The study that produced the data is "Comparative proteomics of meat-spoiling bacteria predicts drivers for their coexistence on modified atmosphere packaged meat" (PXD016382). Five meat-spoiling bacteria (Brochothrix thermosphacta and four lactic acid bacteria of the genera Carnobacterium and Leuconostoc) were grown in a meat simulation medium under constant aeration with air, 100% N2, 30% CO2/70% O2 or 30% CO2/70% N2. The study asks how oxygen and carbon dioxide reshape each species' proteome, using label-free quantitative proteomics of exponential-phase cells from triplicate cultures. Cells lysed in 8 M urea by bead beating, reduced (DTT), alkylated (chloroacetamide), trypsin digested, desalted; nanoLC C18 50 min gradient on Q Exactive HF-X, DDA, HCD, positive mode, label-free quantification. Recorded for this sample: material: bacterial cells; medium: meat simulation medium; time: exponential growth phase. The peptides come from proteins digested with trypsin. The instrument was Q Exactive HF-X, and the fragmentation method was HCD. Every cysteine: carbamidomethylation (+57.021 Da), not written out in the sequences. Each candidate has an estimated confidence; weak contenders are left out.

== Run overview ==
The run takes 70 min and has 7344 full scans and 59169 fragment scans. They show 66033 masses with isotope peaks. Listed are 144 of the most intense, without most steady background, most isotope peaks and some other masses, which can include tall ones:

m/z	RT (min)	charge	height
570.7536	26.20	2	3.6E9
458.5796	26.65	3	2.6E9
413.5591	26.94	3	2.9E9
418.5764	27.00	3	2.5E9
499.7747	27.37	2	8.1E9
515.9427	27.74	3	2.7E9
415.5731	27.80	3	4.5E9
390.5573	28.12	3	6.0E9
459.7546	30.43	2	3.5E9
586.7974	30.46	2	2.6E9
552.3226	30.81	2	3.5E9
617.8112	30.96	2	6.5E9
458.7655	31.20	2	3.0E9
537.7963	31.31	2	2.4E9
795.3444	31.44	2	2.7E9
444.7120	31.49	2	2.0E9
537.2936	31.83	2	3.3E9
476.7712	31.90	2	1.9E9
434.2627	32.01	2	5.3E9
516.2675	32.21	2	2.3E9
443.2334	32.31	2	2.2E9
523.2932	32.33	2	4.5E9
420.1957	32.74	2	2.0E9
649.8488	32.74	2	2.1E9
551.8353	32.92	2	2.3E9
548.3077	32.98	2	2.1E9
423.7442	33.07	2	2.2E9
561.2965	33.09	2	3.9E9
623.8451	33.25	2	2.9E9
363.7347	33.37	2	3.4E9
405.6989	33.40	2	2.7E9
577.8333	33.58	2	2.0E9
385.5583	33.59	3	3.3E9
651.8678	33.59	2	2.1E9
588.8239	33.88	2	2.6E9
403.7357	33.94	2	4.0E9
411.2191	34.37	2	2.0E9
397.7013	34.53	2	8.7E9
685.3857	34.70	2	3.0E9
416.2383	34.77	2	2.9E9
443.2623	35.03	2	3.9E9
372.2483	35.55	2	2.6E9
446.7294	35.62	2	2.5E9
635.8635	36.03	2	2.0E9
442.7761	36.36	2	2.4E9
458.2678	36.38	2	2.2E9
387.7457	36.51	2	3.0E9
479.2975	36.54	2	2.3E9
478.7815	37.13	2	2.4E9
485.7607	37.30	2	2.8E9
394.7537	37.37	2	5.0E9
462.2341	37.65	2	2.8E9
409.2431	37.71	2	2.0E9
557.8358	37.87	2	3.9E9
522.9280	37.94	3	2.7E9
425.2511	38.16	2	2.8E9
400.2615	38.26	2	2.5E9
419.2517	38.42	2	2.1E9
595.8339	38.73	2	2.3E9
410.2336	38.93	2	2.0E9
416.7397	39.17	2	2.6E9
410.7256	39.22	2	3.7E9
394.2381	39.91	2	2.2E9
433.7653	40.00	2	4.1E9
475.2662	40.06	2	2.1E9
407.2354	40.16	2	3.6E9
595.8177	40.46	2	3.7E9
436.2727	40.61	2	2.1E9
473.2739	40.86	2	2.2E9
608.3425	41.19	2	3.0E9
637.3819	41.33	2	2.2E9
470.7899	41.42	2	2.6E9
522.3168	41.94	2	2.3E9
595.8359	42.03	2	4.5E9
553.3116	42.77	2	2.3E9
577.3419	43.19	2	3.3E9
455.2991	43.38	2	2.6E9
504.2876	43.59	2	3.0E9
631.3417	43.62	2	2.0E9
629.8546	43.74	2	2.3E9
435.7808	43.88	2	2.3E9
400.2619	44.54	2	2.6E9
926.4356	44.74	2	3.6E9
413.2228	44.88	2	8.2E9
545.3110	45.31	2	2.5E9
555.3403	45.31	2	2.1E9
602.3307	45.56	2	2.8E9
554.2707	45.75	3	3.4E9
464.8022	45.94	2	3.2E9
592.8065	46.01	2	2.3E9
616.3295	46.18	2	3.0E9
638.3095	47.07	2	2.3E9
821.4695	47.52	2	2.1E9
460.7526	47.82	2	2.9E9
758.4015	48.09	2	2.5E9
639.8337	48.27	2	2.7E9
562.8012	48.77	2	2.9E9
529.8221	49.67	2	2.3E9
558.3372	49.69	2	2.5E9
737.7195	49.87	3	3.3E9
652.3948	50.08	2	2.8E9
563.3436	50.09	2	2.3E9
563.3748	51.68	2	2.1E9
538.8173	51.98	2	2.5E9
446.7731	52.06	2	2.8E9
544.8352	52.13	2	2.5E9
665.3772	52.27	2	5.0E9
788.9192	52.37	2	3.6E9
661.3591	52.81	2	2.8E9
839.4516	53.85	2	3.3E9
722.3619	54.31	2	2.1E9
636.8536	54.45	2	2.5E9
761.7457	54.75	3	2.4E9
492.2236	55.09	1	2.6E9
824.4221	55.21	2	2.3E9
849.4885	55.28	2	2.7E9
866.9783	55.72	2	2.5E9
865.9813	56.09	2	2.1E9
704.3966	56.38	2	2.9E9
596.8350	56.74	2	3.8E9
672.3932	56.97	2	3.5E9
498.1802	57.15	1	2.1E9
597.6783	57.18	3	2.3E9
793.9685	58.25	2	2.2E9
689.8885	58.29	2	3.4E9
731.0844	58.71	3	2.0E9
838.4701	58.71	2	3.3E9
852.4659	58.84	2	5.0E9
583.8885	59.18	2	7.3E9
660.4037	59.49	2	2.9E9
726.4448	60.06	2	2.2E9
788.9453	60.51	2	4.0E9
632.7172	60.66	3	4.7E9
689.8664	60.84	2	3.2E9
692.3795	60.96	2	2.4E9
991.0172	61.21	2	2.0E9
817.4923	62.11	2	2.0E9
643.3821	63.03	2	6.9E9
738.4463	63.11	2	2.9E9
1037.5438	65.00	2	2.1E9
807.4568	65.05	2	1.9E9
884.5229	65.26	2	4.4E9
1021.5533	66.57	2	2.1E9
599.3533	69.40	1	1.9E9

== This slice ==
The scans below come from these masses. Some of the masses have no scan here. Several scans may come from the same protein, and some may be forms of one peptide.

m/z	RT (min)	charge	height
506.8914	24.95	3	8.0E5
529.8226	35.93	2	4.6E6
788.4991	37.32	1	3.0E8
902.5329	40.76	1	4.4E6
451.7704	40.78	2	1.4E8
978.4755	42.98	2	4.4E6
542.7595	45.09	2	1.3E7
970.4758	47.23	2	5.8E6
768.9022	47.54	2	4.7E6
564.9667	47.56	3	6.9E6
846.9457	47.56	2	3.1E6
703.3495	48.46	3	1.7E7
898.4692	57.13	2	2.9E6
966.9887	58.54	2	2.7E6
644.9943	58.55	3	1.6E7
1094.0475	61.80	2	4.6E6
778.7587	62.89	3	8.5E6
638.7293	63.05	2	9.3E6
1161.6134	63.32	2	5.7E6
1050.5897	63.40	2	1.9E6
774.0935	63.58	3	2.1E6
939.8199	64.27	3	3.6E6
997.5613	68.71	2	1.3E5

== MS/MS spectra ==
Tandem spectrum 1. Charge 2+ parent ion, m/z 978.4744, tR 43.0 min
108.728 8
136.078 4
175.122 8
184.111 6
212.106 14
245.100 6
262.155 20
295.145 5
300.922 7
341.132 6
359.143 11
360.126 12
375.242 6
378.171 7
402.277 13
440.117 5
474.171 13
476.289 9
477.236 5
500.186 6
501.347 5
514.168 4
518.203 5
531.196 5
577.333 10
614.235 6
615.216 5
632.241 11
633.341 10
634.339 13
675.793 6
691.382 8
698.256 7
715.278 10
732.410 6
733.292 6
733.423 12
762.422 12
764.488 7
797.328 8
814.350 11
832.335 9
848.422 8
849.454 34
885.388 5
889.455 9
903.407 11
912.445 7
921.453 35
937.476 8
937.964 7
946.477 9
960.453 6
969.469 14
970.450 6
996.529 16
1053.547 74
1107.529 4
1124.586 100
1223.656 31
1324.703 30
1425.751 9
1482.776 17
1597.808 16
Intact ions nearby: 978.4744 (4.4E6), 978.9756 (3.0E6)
Peptide: NPM[Oxidation]DGTTVAGFSANTTISR (secure, 99%)
Protein: Polyisoprenoid-binding protein (BTBSAS_160019, A0A1D2LJM3)
Ions assigned: y1 at 175.122 | a2 at 184.111 | b2 at 212.106 | internal-PM[Oxidation] at 245.100 | y2 at 262.155 | b3-CH4SO at 295.145 | b3-H2O at 341.132 | b3 at 359.143 | internal-PM[Oxidation]D at 360.126 | y3 at 375.242 | b4 at 474.171 | y4 at 476.289 | b5-NH3 at 514.168 | b5 at 531.196 | y5 at 577.333 | b6-H2O at 614.235 | b6-NH3 at 615.216 | b6 at 632.241 | y6 at 691.382 | b7-H2O at 715.278 | b7 at 733.292 | y7 at 762.422 | b8-H2O at 814.350 | y8 at 849.454 | b9-H2O at 885.388 | y18-CH4SO(2+) at 889.455 | b9 at 903.407 | y18-H2O(2+) at 912.445 | y18(2+) at 921.453 | parent-CH4SO(2+) at 946.477 | parent-H2O(2+) at 969.469 | y9 at 996.529 | y10 at 1053.547 | y11 at 1124.586 | y12 at 1223.656 | y13 at 1324.703 | y14 at 1425.751 | y15 at 1482.776 | y16 at 1597.808

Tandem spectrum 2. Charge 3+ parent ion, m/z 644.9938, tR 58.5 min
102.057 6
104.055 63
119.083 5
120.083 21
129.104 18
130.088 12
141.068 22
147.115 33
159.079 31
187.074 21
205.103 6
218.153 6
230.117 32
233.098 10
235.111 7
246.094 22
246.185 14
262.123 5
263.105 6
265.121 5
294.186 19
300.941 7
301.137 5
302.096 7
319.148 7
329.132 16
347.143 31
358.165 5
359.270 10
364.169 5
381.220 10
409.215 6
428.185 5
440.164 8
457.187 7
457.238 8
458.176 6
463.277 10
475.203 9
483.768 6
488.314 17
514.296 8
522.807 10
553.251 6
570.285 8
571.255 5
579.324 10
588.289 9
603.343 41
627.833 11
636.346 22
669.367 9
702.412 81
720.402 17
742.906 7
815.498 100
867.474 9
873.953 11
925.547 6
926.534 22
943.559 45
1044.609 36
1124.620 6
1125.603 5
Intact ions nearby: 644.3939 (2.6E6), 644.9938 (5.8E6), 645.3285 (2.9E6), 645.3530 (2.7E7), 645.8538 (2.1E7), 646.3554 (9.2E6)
Peptide: GEDFFNVEKFPTIDFK (secure, 99%)
Protein: Polyisoprenoid-binding protein (BTBSAS_160019, A0A1D2LJM3)
Ions assigned: Imm-E at 102.057 | Imm-F at 120.083 | y1-H2O at 129.104 | y1-NH3 at 130.088 | y1 at 147.115 | a2 at 159.079 | b2 at 187.074 | y2 at 294.186 | y3 at 409.215 | y10-H2O(2+) at 603.343 | y11(2+) at 669.367 | y6 at 720.402 | y12(2+) at 742.906 | y7 at 867.474 | y14(2+) at 873.953 | y9 at 1124.620
Probably co-isolated: GGMTQLVDELVK, charge 2, m/z 645.35; its peaks: b3 at 246.094 | y2 at 246.185 | b4 at 347.143 | y3 at 359.270 | b5 at 475.203 | y4 at 488.314 | b6 at 588.289 | y6 at 702.412 | y7 at 815.498 | y8 at 943.559 | y9 at 1044.609

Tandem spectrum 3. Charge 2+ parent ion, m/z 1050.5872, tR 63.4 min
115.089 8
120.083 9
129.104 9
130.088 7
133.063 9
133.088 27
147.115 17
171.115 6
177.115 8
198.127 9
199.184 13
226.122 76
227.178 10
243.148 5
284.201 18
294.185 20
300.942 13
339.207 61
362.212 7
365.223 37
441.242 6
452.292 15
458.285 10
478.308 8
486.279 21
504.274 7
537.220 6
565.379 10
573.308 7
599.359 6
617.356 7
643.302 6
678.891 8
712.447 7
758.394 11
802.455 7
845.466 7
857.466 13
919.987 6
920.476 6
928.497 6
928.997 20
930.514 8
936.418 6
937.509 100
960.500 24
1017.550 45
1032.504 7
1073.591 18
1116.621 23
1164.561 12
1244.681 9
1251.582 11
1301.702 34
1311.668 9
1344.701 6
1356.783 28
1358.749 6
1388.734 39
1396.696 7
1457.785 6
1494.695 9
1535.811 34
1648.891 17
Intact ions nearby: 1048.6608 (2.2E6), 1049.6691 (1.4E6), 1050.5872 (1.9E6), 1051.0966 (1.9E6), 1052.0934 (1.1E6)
Peptide: LLPQLFSGQVSQN[Ammonia-loss]GGLIAFK (uncertain, 60%); LLPQLFSGQVSQ[Ammonia-loss]NGGLIAFK (outside chance, 10%)
Localization is not certain.
Protein: Diacylglycerol kinase (CNY62_08705, A0A1D2LL47), if the peptide is right
Ions assigned for the first candidate: Imm-F at 120.083 | y1-H2O at 129.104 | y1-NH3 at 130.088 | y1 at 147.115 | internal-GL at 171.115 | internal-PQ-CO at 198.127 | a2 at 199.184 | internal-PQ at 226.122 | b2 at 227.178 | internal-GLI at 284.201 | y2 at 294.185 | internal-LPQ at 339.207 | y3 at 365.223 | b4 at 452.292 | y4 at 478.308 | internal-PQLF at 486.279 | b5 at 565.379 | internal-PQLFS at 573.308 | b6 at 712.447 | y8 at 802.455 | y18-H2O(2+) at 928.497 | y18-NH3(2+) at 928.997 | y9 at 930.514 | y18(2+) at 937.509 | y10 at 1017.550 | y11 at 1116.621 | y12 at 1244.681 | y13 at 1301.702 | y14 at 1388.734 | y15 at 1535.811 | y16 at 1648.891

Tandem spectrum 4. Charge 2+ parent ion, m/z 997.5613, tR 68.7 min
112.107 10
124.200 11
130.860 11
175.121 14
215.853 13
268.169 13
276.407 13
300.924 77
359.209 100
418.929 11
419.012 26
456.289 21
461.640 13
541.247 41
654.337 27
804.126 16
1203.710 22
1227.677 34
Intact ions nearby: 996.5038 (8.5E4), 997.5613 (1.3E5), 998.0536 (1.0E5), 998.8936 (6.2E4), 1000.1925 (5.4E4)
Peptide: no peptide assigned

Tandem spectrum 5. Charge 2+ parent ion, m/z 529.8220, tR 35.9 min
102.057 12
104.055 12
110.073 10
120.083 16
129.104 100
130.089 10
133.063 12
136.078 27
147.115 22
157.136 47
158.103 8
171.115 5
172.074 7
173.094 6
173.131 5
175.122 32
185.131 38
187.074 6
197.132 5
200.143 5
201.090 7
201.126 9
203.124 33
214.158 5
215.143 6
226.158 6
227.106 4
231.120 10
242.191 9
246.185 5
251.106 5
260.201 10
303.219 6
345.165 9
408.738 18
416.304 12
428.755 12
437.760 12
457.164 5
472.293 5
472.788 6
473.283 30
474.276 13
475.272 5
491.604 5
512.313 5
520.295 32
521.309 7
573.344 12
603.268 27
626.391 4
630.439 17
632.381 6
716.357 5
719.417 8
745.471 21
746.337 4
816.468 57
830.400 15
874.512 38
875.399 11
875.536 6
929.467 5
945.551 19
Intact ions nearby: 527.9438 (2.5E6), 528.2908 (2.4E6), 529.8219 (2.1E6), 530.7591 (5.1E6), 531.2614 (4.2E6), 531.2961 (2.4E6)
Peptide: LAEDTLLKR (secure, 99%)
Protein: Diacylglycerol kinase (CNY62_08705, A0A1D2LL47)
Ions assigned: Imm-E at 102.057 | a2 at 157.136 | y1 at 175.122 | b2 at 185.131 | y2 at 303.219 | y3 at 416.304 | y7-H2O(2+) at 428.755 | y7(2+) at 437.760 | y8(2+) at 473.283 | parent-NH3(2+) at 521.309 | y5 at 630.439 | y6 at 745.471 | y7 at 874.512 | y8 at 945.551
Probably co-isolated: MVNLPEDDK, charge 2, m/z 530.76; its peaks: y1 at 147.115 | b2 at 231.120 | b3 at 345.165 | y5 at 603.268 | y6 at 716.357 | y7 at 830.400 | y8 at 929.467

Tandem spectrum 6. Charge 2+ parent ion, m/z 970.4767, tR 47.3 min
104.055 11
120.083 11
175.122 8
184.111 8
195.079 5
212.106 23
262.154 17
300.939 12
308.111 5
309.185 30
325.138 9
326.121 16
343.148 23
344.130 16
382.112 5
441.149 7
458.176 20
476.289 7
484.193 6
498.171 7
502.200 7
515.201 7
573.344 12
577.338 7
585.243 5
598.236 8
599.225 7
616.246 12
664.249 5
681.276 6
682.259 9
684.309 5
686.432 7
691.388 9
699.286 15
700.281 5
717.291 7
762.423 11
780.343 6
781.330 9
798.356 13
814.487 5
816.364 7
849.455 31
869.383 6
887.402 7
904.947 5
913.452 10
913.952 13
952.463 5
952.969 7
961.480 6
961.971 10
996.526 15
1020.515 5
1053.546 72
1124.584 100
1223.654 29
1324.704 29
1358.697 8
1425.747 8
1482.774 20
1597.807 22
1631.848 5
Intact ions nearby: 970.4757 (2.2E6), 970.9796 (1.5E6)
Relative to scan 1, the neutral mass is about 16.00 Da lighter. Recurring here: scan 1's y9, y10, y11, y12, y13, y14, y15 and y16. Moved by the same mass: scan 1's b3 to 343.148, b4 to 458.176, b5 to 515.201, b6 to 616.246, b7 to 717.291.
Peptide: NPMDGTTVAGFSANTTISR (secure, 99%)
Protein: Polyisoprenoid-binding protein (BTBSAS_160019, A0A1D2LJM3)
Ions assigned: Imm-M at 104.055 | Imm-F at 120.083 | y1 at 175.122 | a2 at 184.111 | b2-NH3 at 195.079 | b2 at 212.106 | y2 at 262.154 | b3-H2O at 325.138 | b3-NH3 at 326.121 | b3 at 343.148 | internal-PMD at 344.130 | b4-NH3 at 441.149 | b4 at 458.176 | y4 at 476.289 | b5-NH3 at 498.171 | internal-PMDGT at 502.200 | b5 at 515.201 | y5 at 577.338 | b6-H2O at 598.236 | b6-NH3 at 599.225 | b6 at 616.246 | y6 at 691.388 | b7-H2O at 699.286 | b7 at 717.291 | y7 at 762.423 | b8-H2O at 798.356 | b8 at 816.364 | y8 at 849.455 | b9 at 887.402 | y18-NH3(2+) at 904.947 | y18(2+) at 913.452 | y18(2+) iso1 at 913.952 | parent-H2O(2+) at 961.480 | parent-NH3(2+) at 961.971 | y9 at 996.526 | y10 at 1053.546 | y11 at 1124.584 | y12 at 1223.654 | y13 at 1324.704 | y14 at 1425.747 | y15 at 1482.774 | y16 at 1597.807

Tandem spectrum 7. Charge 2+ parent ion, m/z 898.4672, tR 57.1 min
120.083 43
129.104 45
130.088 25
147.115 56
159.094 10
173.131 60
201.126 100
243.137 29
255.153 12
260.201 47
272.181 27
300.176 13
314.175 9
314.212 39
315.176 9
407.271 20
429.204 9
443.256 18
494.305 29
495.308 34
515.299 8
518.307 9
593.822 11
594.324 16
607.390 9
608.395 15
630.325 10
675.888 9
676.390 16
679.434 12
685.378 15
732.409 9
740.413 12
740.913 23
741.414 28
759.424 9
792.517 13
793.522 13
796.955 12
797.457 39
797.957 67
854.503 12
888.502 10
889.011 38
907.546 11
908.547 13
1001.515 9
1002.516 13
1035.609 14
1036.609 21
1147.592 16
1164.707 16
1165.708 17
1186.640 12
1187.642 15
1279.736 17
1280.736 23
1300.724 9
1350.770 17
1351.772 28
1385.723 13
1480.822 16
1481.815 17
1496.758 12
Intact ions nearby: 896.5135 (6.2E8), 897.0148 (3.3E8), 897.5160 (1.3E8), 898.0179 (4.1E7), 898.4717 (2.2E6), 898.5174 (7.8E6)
Peptide: WLSYVCDQIISNAVK (uncertain, 60%)
Protein: histidine kinase (BTBSAS_10289, A0A1D2KC60), if the peptide is right
Ions assigned: y1-NH3 at 130.088 | y1 at 147.115 | Imm-W at 159.094 | a2 at 272.181 | b2 at 300.176 | y8-H2O at 854.503 | y10 at 1147.592 | y13 at 1496.758

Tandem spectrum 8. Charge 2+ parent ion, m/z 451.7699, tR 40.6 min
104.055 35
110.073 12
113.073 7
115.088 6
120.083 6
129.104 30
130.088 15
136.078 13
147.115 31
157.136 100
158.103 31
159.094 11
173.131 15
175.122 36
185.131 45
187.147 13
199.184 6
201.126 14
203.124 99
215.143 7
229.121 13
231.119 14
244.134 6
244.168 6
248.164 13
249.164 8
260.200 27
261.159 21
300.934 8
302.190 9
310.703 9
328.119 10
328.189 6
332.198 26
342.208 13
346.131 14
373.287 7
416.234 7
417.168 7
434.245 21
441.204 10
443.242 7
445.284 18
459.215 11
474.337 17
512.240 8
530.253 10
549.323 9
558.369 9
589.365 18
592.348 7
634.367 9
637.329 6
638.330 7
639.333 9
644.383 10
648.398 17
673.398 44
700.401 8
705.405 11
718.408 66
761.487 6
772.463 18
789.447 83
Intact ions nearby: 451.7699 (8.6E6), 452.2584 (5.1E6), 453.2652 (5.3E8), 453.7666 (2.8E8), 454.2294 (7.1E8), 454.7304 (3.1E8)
Relative to scan 5, this peptide measures about 156.10 Da lighter. Shared peaks include scan 5's b2. Moved by the same mass: scan 5's y2 to 147.115 (y1 here), y3 to 260.200 (y2 here), y5 to 474.337 (y4 here), y6 to 589.365 (y5 here), y7 to 718.408 (y6 here).
Peptide: LAEDTLLK (secure, 99%)
Protein: Diacylglycerol kinase (CNY62_08705, A0A1D2LL47)
Ions assigned: y1-H2O at 129.104 | y1-NH3 at 130.088 | y1 at 147.115 | a2 at 157.136 | b2 at 185.131 | y2 at 260.200 | internal-EDT-H2O at 328.119 | internal-EDT at 346.131 | y3 at 373.287 | internal-AEDT at 417.168 | internal-EDTL at 459.215 | y4 at 474.337 | b5-H2O at 512.240 | b5 at 530.253 | y5 at 589.365 | y6-H2O at 700.401 | y6 at 718.408 | y7 at 789.447

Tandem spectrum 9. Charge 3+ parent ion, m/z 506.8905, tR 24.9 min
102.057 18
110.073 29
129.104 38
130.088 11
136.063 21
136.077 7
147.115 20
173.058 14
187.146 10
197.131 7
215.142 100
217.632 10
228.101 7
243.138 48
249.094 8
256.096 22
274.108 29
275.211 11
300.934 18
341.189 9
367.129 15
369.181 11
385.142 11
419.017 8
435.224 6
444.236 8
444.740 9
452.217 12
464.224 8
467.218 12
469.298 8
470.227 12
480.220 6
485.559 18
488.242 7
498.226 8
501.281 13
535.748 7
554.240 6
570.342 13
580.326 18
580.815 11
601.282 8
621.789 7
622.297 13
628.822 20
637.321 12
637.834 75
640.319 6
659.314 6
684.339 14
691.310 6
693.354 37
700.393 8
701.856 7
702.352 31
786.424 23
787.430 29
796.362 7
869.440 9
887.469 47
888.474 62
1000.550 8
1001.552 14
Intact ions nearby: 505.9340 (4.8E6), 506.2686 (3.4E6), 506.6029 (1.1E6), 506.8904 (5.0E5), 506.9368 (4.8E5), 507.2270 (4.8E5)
Peptide: M[Oxidation]ETAHHEIEM[Oxidation]MK (uncertain, 50%); M[Oxidation]ETAHHEIEMM[Oxidation]K (outside chance, 35%)
Localization is not certain.
Protein: Guanylate kinase (gmk, A0A1D2LYA5)
Ions assigned for the first candidate: Imm-E at 102.057 | Imm-H at 110.073 | y1-H2O at 129.104 | y1-NH3 at 130.088 | y1 at 147.115 | a2 at 249.094 | y7(2+) at 467.218 | parent-CH4SO(3+) at 485.559 | y8(2+) at 535.748 | y4 at 554.240 | y10(2+) at 621.789 | y6 at 796.362

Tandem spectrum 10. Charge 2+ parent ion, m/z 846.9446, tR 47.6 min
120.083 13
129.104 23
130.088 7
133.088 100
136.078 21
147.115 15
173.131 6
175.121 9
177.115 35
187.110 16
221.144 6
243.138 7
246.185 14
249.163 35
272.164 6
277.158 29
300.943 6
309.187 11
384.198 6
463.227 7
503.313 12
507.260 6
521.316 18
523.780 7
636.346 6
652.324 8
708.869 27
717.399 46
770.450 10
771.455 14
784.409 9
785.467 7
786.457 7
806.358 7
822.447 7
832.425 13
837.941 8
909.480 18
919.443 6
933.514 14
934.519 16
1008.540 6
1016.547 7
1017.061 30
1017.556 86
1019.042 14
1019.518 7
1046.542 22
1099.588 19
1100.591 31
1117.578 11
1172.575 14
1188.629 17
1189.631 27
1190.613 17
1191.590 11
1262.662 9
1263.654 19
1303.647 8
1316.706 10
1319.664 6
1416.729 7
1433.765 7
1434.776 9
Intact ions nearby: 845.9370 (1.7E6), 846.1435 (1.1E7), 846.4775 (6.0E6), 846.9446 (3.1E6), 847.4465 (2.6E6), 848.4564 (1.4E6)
Peptide: YILDAAHSSVDFQVK (secure, 99%)
Protein: Polyisoprenoid-binding protein (BTBSAS_160019, A0A1D2LJM3)
Ions assigned: Imm-F at 120.083 | y1-H2O at 129.104 | y1-NH3 at 130.088 | Imm-Y at 136.078 | y1 at 147.115 | y2 at 246.185 | a2 at 249.163 | b2 at 277.158 | y4 at 521.316 | y5 at 636.346 | y12(2+) at 652.324 | y13(2+) at 708.869 | y6-H2O at 717.399 | b7 at 784.409 | y7 at 822.447 | parent-H2O(2+) at 837.941 | y8 at 909.480 | y9 at 1046.542 | y10 at 1117.578 | b11 at 1172.575 | y12 at 1303.647 | y13 at 1416.729

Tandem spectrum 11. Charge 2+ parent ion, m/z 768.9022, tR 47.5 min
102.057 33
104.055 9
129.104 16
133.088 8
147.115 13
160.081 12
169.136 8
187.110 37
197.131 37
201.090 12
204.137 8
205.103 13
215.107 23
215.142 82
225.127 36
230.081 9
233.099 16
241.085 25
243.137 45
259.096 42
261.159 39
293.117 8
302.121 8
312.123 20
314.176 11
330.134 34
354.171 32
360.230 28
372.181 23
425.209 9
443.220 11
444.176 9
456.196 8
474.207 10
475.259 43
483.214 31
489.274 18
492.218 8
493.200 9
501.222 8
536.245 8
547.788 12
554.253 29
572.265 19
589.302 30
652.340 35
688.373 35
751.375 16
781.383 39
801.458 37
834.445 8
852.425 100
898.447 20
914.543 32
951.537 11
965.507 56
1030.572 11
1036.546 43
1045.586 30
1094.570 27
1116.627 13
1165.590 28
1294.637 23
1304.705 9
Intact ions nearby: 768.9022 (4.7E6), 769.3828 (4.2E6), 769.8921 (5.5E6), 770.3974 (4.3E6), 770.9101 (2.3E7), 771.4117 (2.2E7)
Peptide: MTSTAMLIVNPSSGK (secure, 99%)
Protein: Diacylglycerol kinase (CNY62_08705, A0A1D2LL47)
Ions assigned: Imm-M at 104.055 | y1-H2O at 129.104 | y1 at 147.115 | y2-NH3 at 187.110 | y2 at 204.137 | a2 at 205.103 | b2 at 233.099 | b3-H2O at 302.121 | b5-H2O at 474.207 | y5 at 475.259 | b5 at 492.218 | y6 at 589.302 | y7 at 688.373 | y8 at 801.458 | y9 at 914.543 | y10 at 1045.586 | y11 at 1116.627 | y13 at 1304.705
Probably co-isolated: ELEEALAEYEVNK, charge 2, m/z 768.89; its peaks: b2 at 243.137 | y2 at 261.159 | y3 at 360.230 | b3 at 372.181 | y4 at 489.274 | b4 at 501.222 | b5 at 572.265 | y5 at 652.340 | y6 at 781.383 | y7 at 852.425 | y8 at 965.507 | y9 at 1036.546 | y10 at 1165.590 | y11 at 1294.637

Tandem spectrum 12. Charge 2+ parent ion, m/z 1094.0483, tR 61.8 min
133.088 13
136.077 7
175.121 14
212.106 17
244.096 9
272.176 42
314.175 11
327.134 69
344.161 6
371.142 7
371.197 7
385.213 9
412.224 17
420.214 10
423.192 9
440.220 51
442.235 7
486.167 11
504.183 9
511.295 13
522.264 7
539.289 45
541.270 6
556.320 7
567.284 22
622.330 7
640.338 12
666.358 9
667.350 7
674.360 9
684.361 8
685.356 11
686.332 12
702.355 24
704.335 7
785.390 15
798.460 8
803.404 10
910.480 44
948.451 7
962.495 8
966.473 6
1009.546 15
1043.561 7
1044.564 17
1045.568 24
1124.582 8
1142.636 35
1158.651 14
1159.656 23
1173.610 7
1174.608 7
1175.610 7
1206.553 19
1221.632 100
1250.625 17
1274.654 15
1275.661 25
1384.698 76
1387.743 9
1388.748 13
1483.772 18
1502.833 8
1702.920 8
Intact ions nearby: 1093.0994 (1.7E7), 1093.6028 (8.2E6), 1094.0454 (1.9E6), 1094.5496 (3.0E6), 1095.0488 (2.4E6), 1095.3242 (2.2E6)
Peptide: YTPNDLVYPDVPFVFGSEK (secure, 99%)
Protein: D-alanyl-D-alanine carboxypeptidase lipoprotein (ldcB, A0A2X0QBS9)
Ions assigned: Imm-Y at 136.077 | internal-PND at 327.134 | y4 at 420.214 | internal-PNDL at 440.220 | internal-NDLV at 442.235 | internal-PNDLV at 539.289 | y5 at 567.284 | y6 at 666.358 | internal-PNDLVY at 702.355 | b6 at 704.335 | b7-H2O at 785.390 | b7 at 803.404 | y8 at 910.480 | b8-H2O at 948.451 | b8 at 966.473 | y9 at 1009.546 | y10 at 1124.582 | y11 at 1221.632 | y12 at 1384.698 | y13 at 1483.772

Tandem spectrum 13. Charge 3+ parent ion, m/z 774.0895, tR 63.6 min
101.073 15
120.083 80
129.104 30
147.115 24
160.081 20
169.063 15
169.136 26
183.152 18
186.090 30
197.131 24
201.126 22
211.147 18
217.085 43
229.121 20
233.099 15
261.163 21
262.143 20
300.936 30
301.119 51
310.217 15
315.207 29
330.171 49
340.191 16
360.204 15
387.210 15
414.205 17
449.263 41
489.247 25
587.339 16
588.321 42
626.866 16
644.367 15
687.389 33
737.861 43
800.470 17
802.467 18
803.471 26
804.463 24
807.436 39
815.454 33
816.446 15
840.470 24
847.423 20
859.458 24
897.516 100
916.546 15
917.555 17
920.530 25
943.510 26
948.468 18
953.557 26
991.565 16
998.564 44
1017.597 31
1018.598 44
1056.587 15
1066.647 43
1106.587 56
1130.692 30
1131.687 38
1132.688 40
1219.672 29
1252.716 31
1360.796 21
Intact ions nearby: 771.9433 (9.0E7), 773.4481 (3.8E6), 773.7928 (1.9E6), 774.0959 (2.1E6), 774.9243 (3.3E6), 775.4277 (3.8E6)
Peptide: EKM[Oxidation]PEAVFIFLTPPNLSELK at M+1 (uncertain, 55%)
Protein: Guanylate kinase (gmk, A0A1D2LYA5), if the peptide is right
Ions assigned: Imm-F at 120.083 | y1-H2O at 129.104 | y1 at 147.115 | y8(2+) at 449.263 | y14-H2O(2+) at 800.470 | y8 at 897.516 | b8 at 948.468 | y9 at 998.564

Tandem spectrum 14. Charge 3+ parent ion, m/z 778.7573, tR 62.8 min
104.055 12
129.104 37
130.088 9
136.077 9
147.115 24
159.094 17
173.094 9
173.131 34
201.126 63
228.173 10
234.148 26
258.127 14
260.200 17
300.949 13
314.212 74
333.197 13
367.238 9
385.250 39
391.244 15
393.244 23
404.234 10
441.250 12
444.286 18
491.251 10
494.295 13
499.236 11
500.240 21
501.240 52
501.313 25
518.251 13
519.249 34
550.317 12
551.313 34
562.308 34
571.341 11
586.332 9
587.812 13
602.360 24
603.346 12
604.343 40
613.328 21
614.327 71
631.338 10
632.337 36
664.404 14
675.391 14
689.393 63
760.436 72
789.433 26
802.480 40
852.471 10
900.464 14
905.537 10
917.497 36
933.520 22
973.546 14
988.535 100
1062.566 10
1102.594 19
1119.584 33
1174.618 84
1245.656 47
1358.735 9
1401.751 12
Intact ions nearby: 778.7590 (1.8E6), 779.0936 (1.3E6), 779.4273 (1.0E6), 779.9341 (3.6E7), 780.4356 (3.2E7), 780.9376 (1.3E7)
Peptide: VKYPDVSLAELGEMLSTGPISK (secure, 99%)
Protein: Probable cell division protein WhiA (whiA, A0A1D2LG25)
Ions assigned: Imm-M at 104.055 | y1-H2O at 129.104 | y1-NH3 at 130.088 | Imm-Y at 136.077 | y1 at 147.115 | b2 at 228.173 | y2 at 234.148 | b3 at 391.244 | y4 at 444.286 | y5 at 501.313 | y6 at 602.360 | y7 at 689.393 | b7 at 789.433 | y8 at 802.480 | y9 at 933.520 | b9 at 973.546 | y10 at 1062.566 | b10 at 1102.594 | y11 at 1119.584 | b13 at 1401.751

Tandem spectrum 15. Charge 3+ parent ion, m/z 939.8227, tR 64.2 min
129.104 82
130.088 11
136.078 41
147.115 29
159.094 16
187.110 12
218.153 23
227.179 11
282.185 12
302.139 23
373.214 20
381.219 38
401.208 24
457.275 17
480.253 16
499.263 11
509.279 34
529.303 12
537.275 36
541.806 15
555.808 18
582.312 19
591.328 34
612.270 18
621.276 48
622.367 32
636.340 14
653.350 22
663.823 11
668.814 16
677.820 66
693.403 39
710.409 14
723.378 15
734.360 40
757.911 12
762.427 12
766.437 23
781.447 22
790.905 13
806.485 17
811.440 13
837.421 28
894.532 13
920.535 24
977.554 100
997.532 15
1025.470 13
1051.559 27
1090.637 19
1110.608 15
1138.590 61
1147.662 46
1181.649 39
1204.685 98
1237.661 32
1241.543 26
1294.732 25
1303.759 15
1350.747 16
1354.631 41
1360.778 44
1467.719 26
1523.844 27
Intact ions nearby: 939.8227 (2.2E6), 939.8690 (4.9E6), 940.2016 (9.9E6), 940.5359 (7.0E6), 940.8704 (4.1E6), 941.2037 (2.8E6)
Peptide: TTDEVHNVESELIIVSLTNSVGGFEK (secure, 99%)
Protein: Diacylglycerol kinase (CNY62_08705, A0A1D2LL47)
Ions assigned: y1-H2O at 129.104 | y1-NH3 at 130.088 | y1 at 147.115 | y4 at 480.253 | y5 at 537.275 | b11-H2O(2+) at 612.270 | b11(2+) at 621.276 | y6 at 636.340 | b12-H2O(2+) at 668.814 | b12(2+) at 677.820 | y7 at 723.378 | b13(2+) at 734.360 | b14(2+) at 790.905 | y8 at 837.421 | b9 at 1025.470 | y10 at 1051.559 | y11 at 1138.590 | y12 at 1237.661 | b11 at 1241.543 | y13 at 1350.747 | b12 at 1354.631 | b13 at 1467.719
Probably co-isolated: VSDVKPGQWLAIYGVGGLGNLALQYAK, charge 3, m/z 939.86; its peaks: b2 at 187.110 | y2 at 218.153 | b3 at 302.139 | y3 at 381.219 | b4 at 401.208 | y4 at 509.279 | b5 at 529.303 | y5 at 622.367 | y6 at 693.403 | y7 at 806.485 | b8 at 811.440 | y8 at 920.535 | y9 at 977.554 | y10 at 1090.637 | b10 at 1110.608 | y11 at 1147.662 | b11 at 1181.649 | y12 at 1204.685 | b12 at 1294.732 | y13 at 1303.759 | y14 at 1360.778 | y15 at 1523.844

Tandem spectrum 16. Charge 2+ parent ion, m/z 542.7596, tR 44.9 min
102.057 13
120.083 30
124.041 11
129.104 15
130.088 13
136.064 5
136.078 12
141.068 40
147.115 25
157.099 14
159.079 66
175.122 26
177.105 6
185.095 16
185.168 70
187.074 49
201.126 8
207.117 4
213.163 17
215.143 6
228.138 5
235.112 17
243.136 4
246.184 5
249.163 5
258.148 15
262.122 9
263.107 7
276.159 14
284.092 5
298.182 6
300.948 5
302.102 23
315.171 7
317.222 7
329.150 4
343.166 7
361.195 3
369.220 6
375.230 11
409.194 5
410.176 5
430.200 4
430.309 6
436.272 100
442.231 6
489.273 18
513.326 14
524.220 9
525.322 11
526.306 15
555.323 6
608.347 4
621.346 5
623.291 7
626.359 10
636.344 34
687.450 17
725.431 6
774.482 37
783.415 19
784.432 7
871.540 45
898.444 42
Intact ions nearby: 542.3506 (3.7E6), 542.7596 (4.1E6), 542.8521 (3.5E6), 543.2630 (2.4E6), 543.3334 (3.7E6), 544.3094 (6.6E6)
Relative to scan 2, the neutral mass is about 848.45 Da lighter. Shared peaks include that scan's b2 and y1. Moved by the same mass: scan 2's y9 to 276.159 (y2 here).
Peptide: GEDFFNVEK (secure, 99%)
Protein: Polyisoprenoid-binding protein (BTBSAS_160019, A0A1D2LJM3)
Ions assigned: Imm-E at 102.057 | Imm-F at 120.083 | y1-H2O at 129.104 | y1-NH3 at 130.088 | y1 at 147.115 | a2 at 159.079 | b2 at 187.074 | y2-H2O at 258.148 | y2 at 276.159 | b3-H2O at 284.092 | b3 at 302.102 | internal-NVE at 343.166 | internal-FNV at 361.195 | y3 at 375.230 | internal-FFN at 409.194 | internal-DFF at 410.176 | y4 at 489.273 | internal-DFFN at 524.220 | y5 at 636.344 | y6 at 783.415 | y7 at 898.444

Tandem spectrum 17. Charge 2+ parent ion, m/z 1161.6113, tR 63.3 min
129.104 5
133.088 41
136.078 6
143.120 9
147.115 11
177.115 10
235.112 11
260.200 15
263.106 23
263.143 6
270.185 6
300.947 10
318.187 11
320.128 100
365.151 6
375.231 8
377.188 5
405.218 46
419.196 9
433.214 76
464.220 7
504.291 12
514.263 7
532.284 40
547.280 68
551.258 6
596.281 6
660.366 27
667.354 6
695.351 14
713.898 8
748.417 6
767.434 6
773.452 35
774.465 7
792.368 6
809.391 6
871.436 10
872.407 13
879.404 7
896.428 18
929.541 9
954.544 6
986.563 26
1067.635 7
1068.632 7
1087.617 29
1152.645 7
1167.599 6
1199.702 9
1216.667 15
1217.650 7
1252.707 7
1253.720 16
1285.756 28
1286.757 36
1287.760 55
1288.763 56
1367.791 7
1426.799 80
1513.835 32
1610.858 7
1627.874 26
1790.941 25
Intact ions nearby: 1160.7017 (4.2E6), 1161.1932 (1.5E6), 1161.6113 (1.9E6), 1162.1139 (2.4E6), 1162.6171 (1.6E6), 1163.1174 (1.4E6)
Peptide: DFGIVYNSPLETGGVLIGDDIK (secure, 99%)
Protein: Polyisoprenoid-binding protein (BTBSAS_160019, A0A1D2LJM3)
Ions assigned: y1-H2O at 129.104 | Imm-Y at 136.078 | y1 at 147.115 | a2 at 235.112 | y2 at 260.200 | b2 at 263.106 | internal-VY at 263.143 | internal-GIV at 270.185 | internal-FGI at 318.187 | b3 at 320.128 | internal-YNS at 365.151 | y3 at 375.231 | internal-VYN at 377.188 | a4 at 405.218 | b4 at 433.214 | internal-VYNS at 464.220 | a5 at 504.291 | b5 at 532.284 | y5 at 547.280 | y6 at 660.366 | a6 at 667.354 | b6 at 695.351 | y14(2+) at 713.898 | y15-H2O(2+) at 748.417 | y7 at 773.452 | b7-NH3 at 792.368 | b7 at 809.391 | b8-NH3 at 879.404 | b8 at 896.428 | y9 at 929.541 | y10 at 986.563 | y11 at 1087.617 | y12 at 1216.667 | y14 at 1426.799 | y15 at 1513.835 | y16-NH3 at 1610.858 | y16 at 1627.874 | y17 at 1790.941

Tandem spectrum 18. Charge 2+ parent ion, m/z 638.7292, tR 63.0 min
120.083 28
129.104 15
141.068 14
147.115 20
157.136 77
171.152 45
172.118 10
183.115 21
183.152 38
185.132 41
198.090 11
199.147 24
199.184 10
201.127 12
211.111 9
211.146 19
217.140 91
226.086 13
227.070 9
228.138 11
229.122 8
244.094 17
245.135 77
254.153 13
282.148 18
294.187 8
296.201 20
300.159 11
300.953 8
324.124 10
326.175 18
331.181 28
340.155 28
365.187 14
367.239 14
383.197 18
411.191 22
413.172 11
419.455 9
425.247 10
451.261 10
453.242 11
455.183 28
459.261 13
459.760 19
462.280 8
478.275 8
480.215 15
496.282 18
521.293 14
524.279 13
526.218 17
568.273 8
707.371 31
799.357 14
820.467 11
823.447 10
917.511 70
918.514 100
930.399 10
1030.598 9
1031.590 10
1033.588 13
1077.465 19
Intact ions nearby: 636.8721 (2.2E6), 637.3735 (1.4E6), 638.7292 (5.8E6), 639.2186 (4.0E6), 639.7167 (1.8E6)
Peptide: no reliable match

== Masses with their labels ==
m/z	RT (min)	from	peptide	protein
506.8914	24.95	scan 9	M[Oxidation]ETAHHEIEM[Oxidation]MK (site uncertain)	gmk
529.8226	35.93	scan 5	LAEDTLLKR	Diacylglycerol kinase (A0A1D2LL47)
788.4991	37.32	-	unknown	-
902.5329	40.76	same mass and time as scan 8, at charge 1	LAEDTLLK	Diacylglycerol kinase (A0A1D2LL47)
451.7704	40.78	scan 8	LAEDTLLK	Diacylglycerol kinase (A0A1D2LL47)
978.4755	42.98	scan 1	NPM[Oxidation]DGTTVAGFSANTTISR	Polyisoprenoid-binding protein (A0A1D2LJM3)
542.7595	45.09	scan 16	GEDFFNVEK	Polyisoprenoid-binding protein (A0A1D2LJM3)
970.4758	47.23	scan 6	NPMDGTTVAGFSANTTISR	Polyisoprenoid-binding protein (A0A1D2LJM3)
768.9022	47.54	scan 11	MTSTAMLIVNPSSGK	Diacylglycerol kinase (A0A1D2LL47)
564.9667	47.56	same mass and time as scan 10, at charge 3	YILDAAHSSVDFQVK	Polyisoprenoid-binding protein (A0A1D2LJM3)
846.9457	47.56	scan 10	YILDAAHSSVDFQVK	Polyisoprenoid-binding protein (A0A1D2LJM3)
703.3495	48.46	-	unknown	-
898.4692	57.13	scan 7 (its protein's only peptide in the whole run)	WLSYVCDQIISNAVK (uncertain)	histidine kinase (A0A1D2KC60), if the peptide is right (rests on one peptide)
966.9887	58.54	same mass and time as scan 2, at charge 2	GEDFFNVEKFPTIDFK	Polyisoprenoid-binding protein (A0A1D2LJM3)
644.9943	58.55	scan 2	GEDFFNVEKFPTIDFK	Polyisoprenoid-binding protein (A0A1D2LJM3)
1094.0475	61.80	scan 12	YTPNDLVYPDVPFVFGSEK	ldcB
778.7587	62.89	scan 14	VKYPDVSLAELGEMLSTGPISK	whiA
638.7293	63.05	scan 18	unknown	-
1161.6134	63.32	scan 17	DFGIVYNSPLETGGVLIGDDIK	Polyisoprenoid-binding protein (A0A1D2LJM3)
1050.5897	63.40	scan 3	LLPQLFSGQVSQN[Ammonia-loss]GGLIAFK (uncertain)	Diacylglycerol kinase (A0A1D2LL47), if the peptide is right
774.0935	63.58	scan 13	EKM[Oxidation]PEAVFIFLTPPNLSELK at M+1 (uncertain)	gmk, if the peptide is right
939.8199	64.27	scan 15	TTDEVHNVESELIIVSLTNSVGGFEK	Diacylglycerol kinase (A0A1D2LL47)
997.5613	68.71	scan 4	unknown	-

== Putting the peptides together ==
- Scans 1, 2, 6, 10, 16 and 17: 5 peptides of Polyisoprenoid-binding protein (BTBSAS_160019, A0A1D2LJM3). These scans cover residues 6-20, 72-87, 126-144 and 146-167 of its 178 residues.
- Scans 5, 8, 11 and 15: 4 peptides of Diacylglycerol kinase (CNY62_08705, A0A1D2LL47). These scans cover residues 1-15, 24-32 and 182-207 of its 298 residues. Scan 3 may belong here too.